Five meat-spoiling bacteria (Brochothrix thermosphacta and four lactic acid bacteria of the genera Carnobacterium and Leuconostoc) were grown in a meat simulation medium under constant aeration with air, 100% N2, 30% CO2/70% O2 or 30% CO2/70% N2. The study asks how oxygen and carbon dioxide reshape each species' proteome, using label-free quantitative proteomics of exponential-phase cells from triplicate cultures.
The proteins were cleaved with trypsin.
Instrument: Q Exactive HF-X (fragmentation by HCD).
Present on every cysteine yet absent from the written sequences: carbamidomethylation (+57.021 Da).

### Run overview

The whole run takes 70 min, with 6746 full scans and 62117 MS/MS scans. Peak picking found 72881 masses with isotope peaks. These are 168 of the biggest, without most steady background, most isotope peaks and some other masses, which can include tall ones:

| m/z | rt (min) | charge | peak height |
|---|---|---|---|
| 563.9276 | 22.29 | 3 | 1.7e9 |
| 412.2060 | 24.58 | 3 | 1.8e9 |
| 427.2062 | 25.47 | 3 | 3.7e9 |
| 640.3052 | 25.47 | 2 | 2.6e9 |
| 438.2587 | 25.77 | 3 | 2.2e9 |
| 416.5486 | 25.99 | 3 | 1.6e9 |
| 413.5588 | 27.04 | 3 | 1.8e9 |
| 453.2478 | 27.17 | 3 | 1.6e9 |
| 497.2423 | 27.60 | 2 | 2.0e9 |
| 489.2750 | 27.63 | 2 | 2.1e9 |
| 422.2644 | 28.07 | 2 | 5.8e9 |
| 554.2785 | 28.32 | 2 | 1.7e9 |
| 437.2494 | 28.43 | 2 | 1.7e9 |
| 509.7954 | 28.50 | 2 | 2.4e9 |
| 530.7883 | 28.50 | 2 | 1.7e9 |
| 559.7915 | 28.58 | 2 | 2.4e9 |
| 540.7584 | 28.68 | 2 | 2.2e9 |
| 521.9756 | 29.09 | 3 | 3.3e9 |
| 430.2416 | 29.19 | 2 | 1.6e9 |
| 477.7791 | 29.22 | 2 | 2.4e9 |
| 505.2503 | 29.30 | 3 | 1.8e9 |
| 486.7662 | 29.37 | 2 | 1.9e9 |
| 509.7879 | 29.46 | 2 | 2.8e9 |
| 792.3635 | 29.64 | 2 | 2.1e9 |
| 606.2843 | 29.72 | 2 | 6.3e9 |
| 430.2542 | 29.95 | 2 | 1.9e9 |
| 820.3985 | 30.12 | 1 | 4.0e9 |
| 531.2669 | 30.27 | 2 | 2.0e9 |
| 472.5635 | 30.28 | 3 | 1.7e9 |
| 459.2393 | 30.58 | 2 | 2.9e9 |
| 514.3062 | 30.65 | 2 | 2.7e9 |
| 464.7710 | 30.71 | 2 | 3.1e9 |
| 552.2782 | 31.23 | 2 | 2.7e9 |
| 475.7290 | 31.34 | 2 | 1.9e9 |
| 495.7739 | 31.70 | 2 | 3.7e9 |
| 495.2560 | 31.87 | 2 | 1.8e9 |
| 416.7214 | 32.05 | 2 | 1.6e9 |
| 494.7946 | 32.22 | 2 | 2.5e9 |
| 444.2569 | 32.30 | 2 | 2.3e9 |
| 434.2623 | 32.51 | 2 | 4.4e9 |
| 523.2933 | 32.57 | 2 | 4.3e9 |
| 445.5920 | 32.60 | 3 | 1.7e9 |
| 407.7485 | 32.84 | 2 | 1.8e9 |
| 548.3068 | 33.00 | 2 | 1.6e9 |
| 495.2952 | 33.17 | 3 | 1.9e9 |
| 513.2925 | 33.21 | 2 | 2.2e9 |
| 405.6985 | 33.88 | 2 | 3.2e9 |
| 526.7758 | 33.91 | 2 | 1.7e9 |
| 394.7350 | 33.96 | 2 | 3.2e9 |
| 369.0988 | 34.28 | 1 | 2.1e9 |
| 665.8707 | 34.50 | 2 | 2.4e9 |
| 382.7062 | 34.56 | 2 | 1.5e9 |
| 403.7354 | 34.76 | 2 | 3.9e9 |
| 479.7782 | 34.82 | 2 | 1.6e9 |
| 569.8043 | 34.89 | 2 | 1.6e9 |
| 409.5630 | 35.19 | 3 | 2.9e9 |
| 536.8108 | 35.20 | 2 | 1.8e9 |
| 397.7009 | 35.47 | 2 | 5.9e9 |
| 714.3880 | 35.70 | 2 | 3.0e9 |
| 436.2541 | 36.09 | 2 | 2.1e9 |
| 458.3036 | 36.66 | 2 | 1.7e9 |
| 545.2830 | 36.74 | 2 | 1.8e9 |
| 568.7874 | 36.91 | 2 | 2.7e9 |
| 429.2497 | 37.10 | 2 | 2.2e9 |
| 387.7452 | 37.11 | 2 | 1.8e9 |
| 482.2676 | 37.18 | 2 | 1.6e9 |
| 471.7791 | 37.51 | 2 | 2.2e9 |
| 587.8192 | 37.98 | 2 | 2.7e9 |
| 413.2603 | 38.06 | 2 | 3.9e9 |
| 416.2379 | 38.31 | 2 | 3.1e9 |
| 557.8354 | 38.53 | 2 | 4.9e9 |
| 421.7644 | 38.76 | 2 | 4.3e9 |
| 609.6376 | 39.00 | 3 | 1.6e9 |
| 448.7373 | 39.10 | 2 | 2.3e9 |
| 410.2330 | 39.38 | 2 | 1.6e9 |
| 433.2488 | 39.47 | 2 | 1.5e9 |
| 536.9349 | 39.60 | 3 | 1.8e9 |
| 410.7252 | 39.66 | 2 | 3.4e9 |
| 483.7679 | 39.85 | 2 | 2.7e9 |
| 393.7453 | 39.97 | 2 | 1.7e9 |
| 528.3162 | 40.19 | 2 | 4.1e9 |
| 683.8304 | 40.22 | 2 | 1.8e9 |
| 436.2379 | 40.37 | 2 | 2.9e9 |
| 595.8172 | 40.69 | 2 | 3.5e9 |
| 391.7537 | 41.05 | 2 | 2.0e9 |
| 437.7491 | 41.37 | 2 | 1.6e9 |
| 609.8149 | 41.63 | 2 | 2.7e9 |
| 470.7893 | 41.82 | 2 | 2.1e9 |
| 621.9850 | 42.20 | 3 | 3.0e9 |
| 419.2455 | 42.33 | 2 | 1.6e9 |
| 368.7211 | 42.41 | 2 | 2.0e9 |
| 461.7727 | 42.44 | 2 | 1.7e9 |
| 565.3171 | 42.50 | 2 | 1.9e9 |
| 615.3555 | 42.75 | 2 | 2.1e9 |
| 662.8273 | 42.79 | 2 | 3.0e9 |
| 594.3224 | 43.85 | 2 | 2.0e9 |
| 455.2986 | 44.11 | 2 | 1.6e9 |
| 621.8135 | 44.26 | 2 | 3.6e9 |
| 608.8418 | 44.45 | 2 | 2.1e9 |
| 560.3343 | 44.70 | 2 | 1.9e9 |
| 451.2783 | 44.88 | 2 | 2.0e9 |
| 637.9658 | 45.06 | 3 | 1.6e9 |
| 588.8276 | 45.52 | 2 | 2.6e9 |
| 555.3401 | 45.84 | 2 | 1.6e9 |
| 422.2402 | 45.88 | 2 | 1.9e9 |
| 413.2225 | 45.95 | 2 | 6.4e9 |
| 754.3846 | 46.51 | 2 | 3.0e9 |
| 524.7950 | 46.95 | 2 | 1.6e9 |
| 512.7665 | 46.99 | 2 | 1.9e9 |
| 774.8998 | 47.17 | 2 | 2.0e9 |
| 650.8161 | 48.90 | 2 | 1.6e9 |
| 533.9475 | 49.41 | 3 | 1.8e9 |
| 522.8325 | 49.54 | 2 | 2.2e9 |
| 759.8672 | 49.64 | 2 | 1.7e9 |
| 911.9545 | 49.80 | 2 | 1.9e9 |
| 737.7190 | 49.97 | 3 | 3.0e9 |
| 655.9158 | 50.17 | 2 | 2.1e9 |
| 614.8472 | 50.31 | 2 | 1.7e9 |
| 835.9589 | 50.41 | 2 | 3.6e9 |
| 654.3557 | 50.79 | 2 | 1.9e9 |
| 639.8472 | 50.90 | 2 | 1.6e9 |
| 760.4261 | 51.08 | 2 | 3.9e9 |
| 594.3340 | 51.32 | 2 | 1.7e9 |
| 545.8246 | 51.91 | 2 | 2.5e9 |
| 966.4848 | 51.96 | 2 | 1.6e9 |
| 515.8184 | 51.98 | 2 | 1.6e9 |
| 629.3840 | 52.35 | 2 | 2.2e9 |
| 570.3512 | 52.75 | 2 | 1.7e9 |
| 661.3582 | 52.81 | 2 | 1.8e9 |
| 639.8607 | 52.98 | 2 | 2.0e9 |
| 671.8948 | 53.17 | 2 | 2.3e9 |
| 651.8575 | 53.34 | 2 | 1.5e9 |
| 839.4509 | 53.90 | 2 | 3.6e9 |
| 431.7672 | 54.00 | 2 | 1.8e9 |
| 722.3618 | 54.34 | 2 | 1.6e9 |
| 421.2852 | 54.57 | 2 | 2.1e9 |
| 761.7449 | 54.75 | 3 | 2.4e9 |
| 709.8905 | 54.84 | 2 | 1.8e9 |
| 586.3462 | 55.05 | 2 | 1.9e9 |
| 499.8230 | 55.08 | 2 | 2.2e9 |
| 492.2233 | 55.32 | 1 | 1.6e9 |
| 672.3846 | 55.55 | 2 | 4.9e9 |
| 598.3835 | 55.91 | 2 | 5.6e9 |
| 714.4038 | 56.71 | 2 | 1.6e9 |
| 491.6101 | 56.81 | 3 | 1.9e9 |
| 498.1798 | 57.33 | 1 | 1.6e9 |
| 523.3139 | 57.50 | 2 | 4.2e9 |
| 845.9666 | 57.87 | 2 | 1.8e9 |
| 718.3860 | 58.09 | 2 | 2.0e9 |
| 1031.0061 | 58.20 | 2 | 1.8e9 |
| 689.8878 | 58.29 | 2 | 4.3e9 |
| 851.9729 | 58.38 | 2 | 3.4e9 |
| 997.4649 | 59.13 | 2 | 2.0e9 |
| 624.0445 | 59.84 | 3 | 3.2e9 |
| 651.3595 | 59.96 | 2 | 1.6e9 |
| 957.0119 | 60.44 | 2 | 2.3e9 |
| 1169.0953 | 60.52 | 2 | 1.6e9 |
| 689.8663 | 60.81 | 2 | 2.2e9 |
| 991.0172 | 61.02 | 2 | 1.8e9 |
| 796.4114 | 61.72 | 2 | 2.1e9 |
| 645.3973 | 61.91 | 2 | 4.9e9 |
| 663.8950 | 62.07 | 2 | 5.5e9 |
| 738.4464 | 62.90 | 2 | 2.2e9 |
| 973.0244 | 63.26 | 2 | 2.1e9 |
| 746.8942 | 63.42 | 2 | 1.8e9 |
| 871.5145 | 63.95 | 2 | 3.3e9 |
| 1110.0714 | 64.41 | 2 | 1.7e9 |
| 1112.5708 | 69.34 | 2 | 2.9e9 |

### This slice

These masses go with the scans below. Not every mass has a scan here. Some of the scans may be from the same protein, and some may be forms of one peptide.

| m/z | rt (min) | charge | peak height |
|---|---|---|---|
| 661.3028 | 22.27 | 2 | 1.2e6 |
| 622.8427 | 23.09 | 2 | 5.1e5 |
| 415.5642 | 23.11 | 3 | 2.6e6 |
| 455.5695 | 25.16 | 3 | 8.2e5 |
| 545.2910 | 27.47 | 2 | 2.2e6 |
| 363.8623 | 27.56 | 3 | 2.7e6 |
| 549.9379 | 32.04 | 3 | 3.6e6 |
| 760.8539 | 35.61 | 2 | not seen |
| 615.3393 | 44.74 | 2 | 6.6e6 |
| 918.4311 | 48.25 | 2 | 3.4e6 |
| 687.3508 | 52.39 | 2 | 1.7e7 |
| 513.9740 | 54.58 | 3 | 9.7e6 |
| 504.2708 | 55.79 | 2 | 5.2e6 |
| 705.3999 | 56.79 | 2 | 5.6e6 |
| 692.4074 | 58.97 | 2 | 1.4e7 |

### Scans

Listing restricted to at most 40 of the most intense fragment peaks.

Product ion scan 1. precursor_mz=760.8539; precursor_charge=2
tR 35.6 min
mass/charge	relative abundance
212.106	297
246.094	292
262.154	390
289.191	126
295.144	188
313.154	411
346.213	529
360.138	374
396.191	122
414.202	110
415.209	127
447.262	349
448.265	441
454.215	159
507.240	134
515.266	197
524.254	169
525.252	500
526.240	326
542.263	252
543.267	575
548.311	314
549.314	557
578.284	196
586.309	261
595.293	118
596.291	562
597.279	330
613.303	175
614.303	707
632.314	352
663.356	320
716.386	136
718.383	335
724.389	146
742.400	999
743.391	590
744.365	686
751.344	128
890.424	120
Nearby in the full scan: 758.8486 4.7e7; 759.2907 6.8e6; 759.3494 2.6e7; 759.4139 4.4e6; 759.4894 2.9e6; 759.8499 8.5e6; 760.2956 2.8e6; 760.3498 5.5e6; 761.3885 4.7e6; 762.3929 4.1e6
ID: EQGSDIDAACGQLR with an M+1 precursor
Confidence in the match: 60%
Fragment annotation: 751.344 -> parent-H2O(2+), 890.424 -> y8

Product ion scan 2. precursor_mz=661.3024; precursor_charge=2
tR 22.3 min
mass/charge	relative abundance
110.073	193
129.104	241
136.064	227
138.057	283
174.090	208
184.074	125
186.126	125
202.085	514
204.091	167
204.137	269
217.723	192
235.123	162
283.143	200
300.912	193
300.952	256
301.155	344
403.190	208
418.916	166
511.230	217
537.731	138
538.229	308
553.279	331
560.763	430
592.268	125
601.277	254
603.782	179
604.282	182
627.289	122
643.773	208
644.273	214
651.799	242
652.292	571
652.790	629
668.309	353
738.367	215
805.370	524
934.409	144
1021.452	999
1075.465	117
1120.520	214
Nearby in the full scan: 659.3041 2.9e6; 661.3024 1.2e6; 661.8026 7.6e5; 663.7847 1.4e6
ID: NSVSEHDQYSR
Confidence in the match: 99%
Fragment annotation: 110.073 -> Imm-H, 174.090 -> a2, 184.074 -> b2-H2O, 202.085 -> b2, 283.143 -> b3-H2O, 301.155 -> b3, 403.190 -> y6(2+), 511.230 -> y8(2+), 553.279 -> y4, 560.763 -> y9(2+), 604.282 -> y10(2+), 652.292 -> parent-H2O(2+), 652.790 -> parent-NH3(2+), 668.309 -> y5, 805.370 -> y6, 934.409 -> y7, 1021.452 -> y8, 1120.520 -> y9

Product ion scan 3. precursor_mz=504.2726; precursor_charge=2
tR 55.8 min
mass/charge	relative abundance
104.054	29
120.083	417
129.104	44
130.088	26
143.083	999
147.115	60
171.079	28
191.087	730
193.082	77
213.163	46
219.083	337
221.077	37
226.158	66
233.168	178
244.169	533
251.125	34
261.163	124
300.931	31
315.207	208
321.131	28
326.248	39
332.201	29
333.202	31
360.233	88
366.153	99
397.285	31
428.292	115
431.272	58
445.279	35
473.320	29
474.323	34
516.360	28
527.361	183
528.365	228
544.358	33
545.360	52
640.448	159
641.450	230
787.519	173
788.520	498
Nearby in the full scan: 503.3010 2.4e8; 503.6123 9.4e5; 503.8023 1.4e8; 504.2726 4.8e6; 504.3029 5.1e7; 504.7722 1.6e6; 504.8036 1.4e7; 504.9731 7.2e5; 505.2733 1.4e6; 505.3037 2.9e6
ID: LFDIDAWK
Confidence in the match: 80%
Fragment annotation: 120.083 -> Imm-F, 130.088 -> y1-NH3, 147.115 -> y1, 233.168 -> a2, 251.125 -> y4-H2O(2+), 261.163 -> b2

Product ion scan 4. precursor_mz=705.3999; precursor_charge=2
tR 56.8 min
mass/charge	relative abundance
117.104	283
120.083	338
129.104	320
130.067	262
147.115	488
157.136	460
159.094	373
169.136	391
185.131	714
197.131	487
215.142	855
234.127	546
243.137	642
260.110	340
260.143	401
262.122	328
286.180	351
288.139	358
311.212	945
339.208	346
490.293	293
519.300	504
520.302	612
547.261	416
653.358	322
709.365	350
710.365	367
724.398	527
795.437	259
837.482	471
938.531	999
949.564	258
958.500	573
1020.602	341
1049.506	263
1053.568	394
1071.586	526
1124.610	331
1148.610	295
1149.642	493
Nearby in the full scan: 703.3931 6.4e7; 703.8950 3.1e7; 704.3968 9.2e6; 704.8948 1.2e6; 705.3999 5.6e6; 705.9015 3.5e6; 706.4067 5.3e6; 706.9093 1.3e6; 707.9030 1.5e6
ID: LATWTLAYTLEK
Confidence in the match: 99%
Fragment annotation: 129.104 -> y1-H2O, 147.115 -> y1, 157.136 -> a2, 159.094 -> Imm-W, 185.131 -> b2, 286.180 -> b3, 490.293 -> y4, 653.358 -> y5, 724.398 -> y6, 837.482 -> y7, 938.531 -> y8, 1124.610 -> y9

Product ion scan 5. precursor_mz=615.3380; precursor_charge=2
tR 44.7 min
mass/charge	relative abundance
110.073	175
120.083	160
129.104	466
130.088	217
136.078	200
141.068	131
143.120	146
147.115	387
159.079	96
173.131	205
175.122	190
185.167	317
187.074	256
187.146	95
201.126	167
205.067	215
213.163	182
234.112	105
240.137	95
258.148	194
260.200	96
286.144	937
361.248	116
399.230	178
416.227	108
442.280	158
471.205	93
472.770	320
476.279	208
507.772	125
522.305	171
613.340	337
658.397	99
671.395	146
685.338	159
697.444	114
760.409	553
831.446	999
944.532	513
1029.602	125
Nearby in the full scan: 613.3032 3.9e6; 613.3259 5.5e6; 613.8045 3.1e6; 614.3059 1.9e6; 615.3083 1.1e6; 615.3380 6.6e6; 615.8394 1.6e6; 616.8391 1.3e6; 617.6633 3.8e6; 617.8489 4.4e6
ID: ADVLAFHDTLK
Confidence in the match: 99%
Fragment annotation: 110.073 -> Imm-H, 120.083 -> Imm-F, 129.104 -> y1-H2O, 130.088 -> y1-NH3, 147.115 -> y1, 159.079 -> a2, 185.167 -> internal-VL-CO, 187.074 -> b2, 213.163 -> internal-VL, 258.148 -> a3, 260.200 -> y2, 286.144 -> b3, 361.248 -> y3, 399.230 -> b4, 416.227 -> y7(2+), 471.205 -> internal-AFHD, 472.770 -> y8(2+), 476.279 -> y4, 522.305 -> y9(2+), 613.340 -> y5, 760.409 -> y6, 831.446 -> y7, 944.532 -> y8

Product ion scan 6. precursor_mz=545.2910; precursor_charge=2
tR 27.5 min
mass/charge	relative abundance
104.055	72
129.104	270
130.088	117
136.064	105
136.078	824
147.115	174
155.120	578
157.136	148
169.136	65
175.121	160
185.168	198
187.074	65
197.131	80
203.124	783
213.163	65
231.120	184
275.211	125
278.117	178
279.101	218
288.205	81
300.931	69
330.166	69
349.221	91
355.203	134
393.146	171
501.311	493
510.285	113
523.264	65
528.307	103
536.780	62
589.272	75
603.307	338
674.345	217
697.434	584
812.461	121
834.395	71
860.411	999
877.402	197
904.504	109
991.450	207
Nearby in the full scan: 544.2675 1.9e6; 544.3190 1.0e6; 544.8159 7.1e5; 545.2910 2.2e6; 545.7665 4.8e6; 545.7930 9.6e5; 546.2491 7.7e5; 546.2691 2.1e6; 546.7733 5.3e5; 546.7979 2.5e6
ID: GGYDPVPEKK
Confidence in the match: 99%
Fragment annotation: 129.104 -> y1-H2O, 130.088 -> y1-NH3, 136.078 -> Imm-Y, 147.115 -> y1, 275.211 -> y2, 278.117 -> b3, 349.221 -> y6(2+), 355.203 -> internal-PEK, 393.146 -> b4, 501.311 -> y4, 536.780 -> parent-NH3(2+), 589.272 -> b6, 697.434 -> y6, 812.461 -> y7

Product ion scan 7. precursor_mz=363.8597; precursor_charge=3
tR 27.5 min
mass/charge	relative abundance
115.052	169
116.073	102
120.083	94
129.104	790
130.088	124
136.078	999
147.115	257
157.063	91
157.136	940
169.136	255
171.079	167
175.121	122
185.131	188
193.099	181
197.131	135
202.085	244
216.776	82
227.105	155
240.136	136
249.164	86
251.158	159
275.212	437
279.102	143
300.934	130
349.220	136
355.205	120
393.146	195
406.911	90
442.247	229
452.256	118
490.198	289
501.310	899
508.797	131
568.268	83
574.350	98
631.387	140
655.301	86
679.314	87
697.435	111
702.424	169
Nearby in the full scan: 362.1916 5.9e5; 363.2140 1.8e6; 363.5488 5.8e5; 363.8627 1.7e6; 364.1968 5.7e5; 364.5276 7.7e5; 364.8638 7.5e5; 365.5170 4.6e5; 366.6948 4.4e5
The same neutral mass as scan 6, at another charge and at about the same time. Recurring here: that scan's b4, y1, y2, y4, y6 and y6(2+).
ID: GGYDPVPEKK
Confidence in the match: 90%
Fragment annotation: 115.052 -> b2, 129.104 -> y1-H2O, 130.088 -> y1-NH3, 136.078 -> Imm-Y, 147.115 -> y1, 169.136 -> internal-PV-CO, 197.131 -> internal-PV, 227.105 -> internal-PE, 251.158 -> y4(2+), 275.212 -> y2, 279.102 -> internal-YD, 349.220 -> y6(2+), 355.205 -> internal-PEK, 393.146 -> b4, 490.198 -> b5, 501.310 -> y4, 697.435 -> y6

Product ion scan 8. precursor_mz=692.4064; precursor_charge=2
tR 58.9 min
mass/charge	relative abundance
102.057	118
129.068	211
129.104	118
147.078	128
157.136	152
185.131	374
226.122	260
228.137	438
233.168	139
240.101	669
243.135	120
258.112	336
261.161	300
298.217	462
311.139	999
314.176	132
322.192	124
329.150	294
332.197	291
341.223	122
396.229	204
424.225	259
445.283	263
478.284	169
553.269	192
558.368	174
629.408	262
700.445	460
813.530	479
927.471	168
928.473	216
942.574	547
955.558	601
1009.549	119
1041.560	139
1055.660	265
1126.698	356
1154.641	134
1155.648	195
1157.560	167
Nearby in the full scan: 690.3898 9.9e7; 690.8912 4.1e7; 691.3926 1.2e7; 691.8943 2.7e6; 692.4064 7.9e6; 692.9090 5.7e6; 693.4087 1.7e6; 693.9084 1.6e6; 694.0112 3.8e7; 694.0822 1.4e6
ID: EQALELAALLANK
Confidence in the match: 99%
Fragment annotation: 102.057 -> a1, 129.104 -> y1-H2O, 157.136 -> internal-AL-CO, 185.131 -> internal-AL, 240.101 -> b2-H2O, 243.135 -> internal-LE, 258.112 -> b2, 261.161 -> y2, 298.217 -> internal-ALL, 311.139 -> b3-H2O, 314.176 -> internal-ALE, 329.150 -> b3, 332.197 -> y3, 424.225 -> b4-H2O, 445.283 -> y4, 553.269 -> b5-H2O, 558.368 -> y5, 629.408 -> y6, 700.445 -> y7, 813.530 -> y8, 942.574 -> y9, 1055.660 -> y10, 1126.698 -> y11

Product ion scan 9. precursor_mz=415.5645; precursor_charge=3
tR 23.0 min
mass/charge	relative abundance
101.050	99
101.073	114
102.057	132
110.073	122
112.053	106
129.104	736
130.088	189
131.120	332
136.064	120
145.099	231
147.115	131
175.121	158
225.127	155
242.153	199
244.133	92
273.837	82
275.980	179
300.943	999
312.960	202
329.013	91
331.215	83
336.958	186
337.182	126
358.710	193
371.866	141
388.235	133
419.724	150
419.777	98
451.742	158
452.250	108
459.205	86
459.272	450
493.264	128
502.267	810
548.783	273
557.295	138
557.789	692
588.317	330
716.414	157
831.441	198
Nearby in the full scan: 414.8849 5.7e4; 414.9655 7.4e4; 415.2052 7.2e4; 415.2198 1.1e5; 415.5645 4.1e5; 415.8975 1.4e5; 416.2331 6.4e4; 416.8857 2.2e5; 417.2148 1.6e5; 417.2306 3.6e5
ID: LQTADKEAVNR
Confidence in the match: 99%
Fragment annotation: 101.073 -> Imm-Q, 102.057 -> Imm-E, 175.121 -> y1, 225.127 -> b2-NH3, 242.153 -> b2, 244.133 -> internal-DK, 358.710 -> y6(2+), 388.235 -> y3, 451.742 -> y8(2+), 459.272 -> y4, 493.264 -> y9-H2O(2+), 502.267 -> y9(2+), 557.295 -> y10-H2O(2+), 557.789 -> y10-NH3(2+), 588.317 -> y5, 716.414 -> y6, 831.441 -> y7

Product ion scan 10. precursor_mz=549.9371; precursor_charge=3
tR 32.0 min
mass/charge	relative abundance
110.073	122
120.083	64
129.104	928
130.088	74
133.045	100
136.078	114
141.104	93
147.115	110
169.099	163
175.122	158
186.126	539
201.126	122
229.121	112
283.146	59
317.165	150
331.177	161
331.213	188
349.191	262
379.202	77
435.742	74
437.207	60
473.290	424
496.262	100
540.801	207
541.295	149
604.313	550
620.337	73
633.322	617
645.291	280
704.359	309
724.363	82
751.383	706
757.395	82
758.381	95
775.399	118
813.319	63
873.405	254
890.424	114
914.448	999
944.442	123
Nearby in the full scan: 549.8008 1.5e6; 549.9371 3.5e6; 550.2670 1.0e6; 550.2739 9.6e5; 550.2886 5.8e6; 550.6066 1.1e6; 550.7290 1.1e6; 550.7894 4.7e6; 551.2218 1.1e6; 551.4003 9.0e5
ID: KEQGSDIDAACGQLR
Confidence in the match: 99%
Fragment annotation: 133.045 -> Imm-C(cam), 175.122 -> y1, 317.165 -> y5(2+), 437.207 -> b8(2+), 473.290 -> y4, 633.322 -> y5, 645.291 -> b6, 704.359 -> y6, 758.381 -> b7, 775.399 -> y7, 873.405 -> b8, 890.424 -> y8, 944.442 -> b9
Probable co-eluting peptide: GKYFGTDGVR [z=2] - 186.126 -> b2, 331.213 -> y3, 349.191 -> b3, 496.262 -> b4, 604.313 -> y6, 751.383 -> y7, 914.448 -> y8

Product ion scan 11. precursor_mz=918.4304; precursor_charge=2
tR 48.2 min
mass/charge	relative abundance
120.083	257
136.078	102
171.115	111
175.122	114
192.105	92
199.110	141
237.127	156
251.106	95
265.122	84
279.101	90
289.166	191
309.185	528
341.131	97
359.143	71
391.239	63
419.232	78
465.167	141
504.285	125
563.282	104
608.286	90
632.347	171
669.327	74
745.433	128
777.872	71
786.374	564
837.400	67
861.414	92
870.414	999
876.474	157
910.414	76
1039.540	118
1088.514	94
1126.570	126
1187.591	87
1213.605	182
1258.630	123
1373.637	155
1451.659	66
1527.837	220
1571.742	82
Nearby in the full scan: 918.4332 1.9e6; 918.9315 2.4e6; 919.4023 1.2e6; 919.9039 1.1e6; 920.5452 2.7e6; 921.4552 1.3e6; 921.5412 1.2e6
ID: YTPTCSSYMIQSIER
Confidence in the match: 99%
Fragment annotation: 136.078 -> Imm-Y, 175.122 -> y1, 237.127 -> a2, 265.122 -> b2, 341.131 -> internal-PTC-H2O, 359.143 -> internal-PTC, 504.285 -> y4, 632.347 -> y5, 745.433 -> y6, 786.374 -> y13(2+), 876.474 -> y7, 1039.540 -> y8, 1126.570 -> y9, 1213.605 -> y10, 1373.637 -> y11, 1571.742 -> y13

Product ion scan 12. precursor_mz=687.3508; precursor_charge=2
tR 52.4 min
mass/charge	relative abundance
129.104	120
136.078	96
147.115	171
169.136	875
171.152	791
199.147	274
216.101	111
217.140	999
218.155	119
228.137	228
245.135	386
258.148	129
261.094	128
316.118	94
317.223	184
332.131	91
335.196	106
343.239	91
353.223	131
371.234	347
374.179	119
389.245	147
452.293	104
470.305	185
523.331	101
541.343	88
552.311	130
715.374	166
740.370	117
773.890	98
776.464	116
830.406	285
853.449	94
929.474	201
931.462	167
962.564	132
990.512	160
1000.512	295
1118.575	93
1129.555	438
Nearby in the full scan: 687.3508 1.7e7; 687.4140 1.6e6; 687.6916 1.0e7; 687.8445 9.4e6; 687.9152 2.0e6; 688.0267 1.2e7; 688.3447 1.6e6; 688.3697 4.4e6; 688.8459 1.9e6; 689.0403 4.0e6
ID: LMEAVDYYLEK
Confidence in the match: 90%
Fragment annotation: 129.104 -> y1-H2O, 136.078 -> Imm-Y, 147.115 -> y1, 217.140 -> a2, 245.135 -> b2, 258.148 -> y2-H2O, 261.094 -> internal-ME, 332.131 -> internal-MEA, 371.234 -> y3-H2O, 374.179 -> b3, 389.245 -> y3, 552.311 -> y4, 715.374 -> y5, 830.406 -> y6, 929.474 -> y7, 1000.512 -> y8, 1129.555 -> y9
Probable co-eluting peptide: VVDSIDEAIQHINQYSTK [z=3] - 199.147 -> b2, 335.196 -> y3, 740.370 -> y6, 853.449 -> y7, 990.512 -> y8, 1118.575 -> y9

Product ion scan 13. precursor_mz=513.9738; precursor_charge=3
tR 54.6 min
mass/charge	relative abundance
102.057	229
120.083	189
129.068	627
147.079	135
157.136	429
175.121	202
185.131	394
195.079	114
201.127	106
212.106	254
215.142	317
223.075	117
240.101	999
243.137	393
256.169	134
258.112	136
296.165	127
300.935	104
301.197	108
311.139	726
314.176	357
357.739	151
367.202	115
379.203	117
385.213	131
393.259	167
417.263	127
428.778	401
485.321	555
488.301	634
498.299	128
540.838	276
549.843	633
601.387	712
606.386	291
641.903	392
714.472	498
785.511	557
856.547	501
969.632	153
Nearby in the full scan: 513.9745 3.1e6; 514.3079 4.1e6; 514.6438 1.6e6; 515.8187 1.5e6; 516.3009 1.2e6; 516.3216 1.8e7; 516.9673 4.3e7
Compared with scan 8, this peptide measures about 156.10 Da heavier. Recurring here: scan 8's b2. Moved by the same mass: that scan's y2 to 417.263 (y3 here), y3 to 488.301 (y4 here), y4 to 601.387 (y5 here), y5 to 714.472 (y6 here), y6 to 785.511 (y7 here).
ID: EQALELAALLANKR
Confidence in the match: 99%
Fragment annotation: 102.057 -> a1, 157.136 -> internal-AL-CO, 175.121 -> y1, 185.131 -> internal-AL, 215.142 -> internal-LE-CO, 240.101 -> b2-H2O, 243.137 -> internal-LE, 256.169 -> internal-LAA, 258.112 -> b2, 296.165 -> internal-ALE-H2O, 301.197 -> y5(2+), 311.139 -> b3-H2O, 314.176 -> internal-ALE, 357.739 -> y6(2+), 385.213 -> internal-ELAA, 393.259 -> y7(2+), 417.263 -> y3, 428.778 -> y8(2+), 485.321 -> y9(2+), 488.301 -> y4, 540.838 -> y10-H2O(2+), 549.843 -> y10(2+), 601.387 -> y5, 606.386 -> y11(2+), 641.903 -> y12(2+), 714.472 -> y6, 785.511 -> y7, 856.547 -> y8, 969.632 -> y9

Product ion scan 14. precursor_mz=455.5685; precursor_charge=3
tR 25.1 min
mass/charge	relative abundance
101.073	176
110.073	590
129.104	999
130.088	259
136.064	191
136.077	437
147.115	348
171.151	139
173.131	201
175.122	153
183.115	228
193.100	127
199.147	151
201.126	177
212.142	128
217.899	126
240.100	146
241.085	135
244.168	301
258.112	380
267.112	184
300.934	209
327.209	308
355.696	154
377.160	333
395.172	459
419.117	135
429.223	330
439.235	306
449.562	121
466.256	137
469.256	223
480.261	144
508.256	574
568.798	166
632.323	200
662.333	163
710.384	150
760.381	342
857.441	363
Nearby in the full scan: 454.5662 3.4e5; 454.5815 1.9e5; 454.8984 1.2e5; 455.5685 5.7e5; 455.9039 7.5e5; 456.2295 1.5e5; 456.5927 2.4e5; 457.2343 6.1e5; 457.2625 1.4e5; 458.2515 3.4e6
ID: HEQLPGAYHNAK
Confidence in the match: 99%
Fragment annotation: 101.073 -> Imm-Q, 110.073 -> Imm-H, 129.104 -> y1-H2O, 130.088 -> y1-NH3, 136.077 -> Imm-Y, 147.115 -> y1, 201.126 -> y2-NH3, 240.100 -> internal-EQ-H2O, 258.112 -> internal-EQ, 267.112 -> b2, 377.160 -> b3-H2O, 395.172 -> b3, 429.223 -> y8(2+), 449.562 -> parent-H2O(3+), 469.256 -> y4, 480.261 -> a4, 508.256 -> b4, 632.323 -> y5, 662.333 -> b6, 760.381 -> y7, 857.441 -> y8

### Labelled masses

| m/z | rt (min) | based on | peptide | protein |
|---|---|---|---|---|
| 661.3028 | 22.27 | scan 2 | NSVSEHDQYSR | rlmN |
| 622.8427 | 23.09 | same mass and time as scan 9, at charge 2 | LQTADKEAVNR | Family 65 glycosyl hydrolase (A0A7Z8D0G3) |
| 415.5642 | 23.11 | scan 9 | LQTADKEAVNR | Family 65 glycosyl hydrolase (A0A7Z8D0G3) |
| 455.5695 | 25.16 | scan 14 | HEQLPGAYHNAK | Family 65 glycosyl hydrolase (A0A7Z8D0G3) |
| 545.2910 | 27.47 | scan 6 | GGYDPVPEKK | Putative membrane protein insertion efficiency factor (A0A2R8A1Z6) |
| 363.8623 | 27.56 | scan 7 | GGYDPVPEKK | Putative membrane protein insertion efficiency factor (A0A2R8A1Z6) |
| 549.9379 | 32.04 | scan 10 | KEQGSDIDAACGQLR | rlmN |
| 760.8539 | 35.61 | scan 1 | EQGSDIDAACGQLR with an M+1 precursor (uncertain) | rlmN, if the peptide is right |
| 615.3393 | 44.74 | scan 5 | ADVLAFHDTLK | rlmN |
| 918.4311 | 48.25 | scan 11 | YTPTCSSYMIQSIER | Putative membrane protein insertion efficiency factor (A0A2R8A1Z6) |
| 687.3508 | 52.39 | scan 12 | LMEAVDYYLEK | rlmN |
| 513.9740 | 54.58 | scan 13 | EQALELAALLANKR | rlmN |
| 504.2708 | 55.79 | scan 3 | LFDIDAWK (uncertain) | Family 65 glycosyl hydrolase (A0A7Z8D0G3), if the peptide is right |
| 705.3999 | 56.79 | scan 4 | LATWTLAYTLEK | Family 65 glycosyl hydrolase (A0A7Z8D0G3) |
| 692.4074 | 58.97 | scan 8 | EQALELAALLANK | rlmN |

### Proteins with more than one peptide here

- Scans 2, 5, 8, 10, 12 and 13: 6 peptides of Probable dual-specificity RNA methyltransferase RlmN (rlmN, A0A2R7ZUG5). These scans cover residues 242-252, 272-285, 296-306, 310-320 and 330-344 of its 352 residues. Scan 1 may belong here too.
- Scans 4, 9 and 14: 3 peptides of Family 65 glycosyl hydrolase (CKN69_04745, A0A7Z8D0G3). These scans cover residues 382-393 and 498-520 of its 758 residues. Scan 3 may belong here too.
- Scans 6, 7 and 11: 2 peptides of Putative membrane protein insertion efficiency factor (CKN69_02230, A0A2R8A1Z6). These scans cover residues 27-41 and 64-73 of its 77 residues.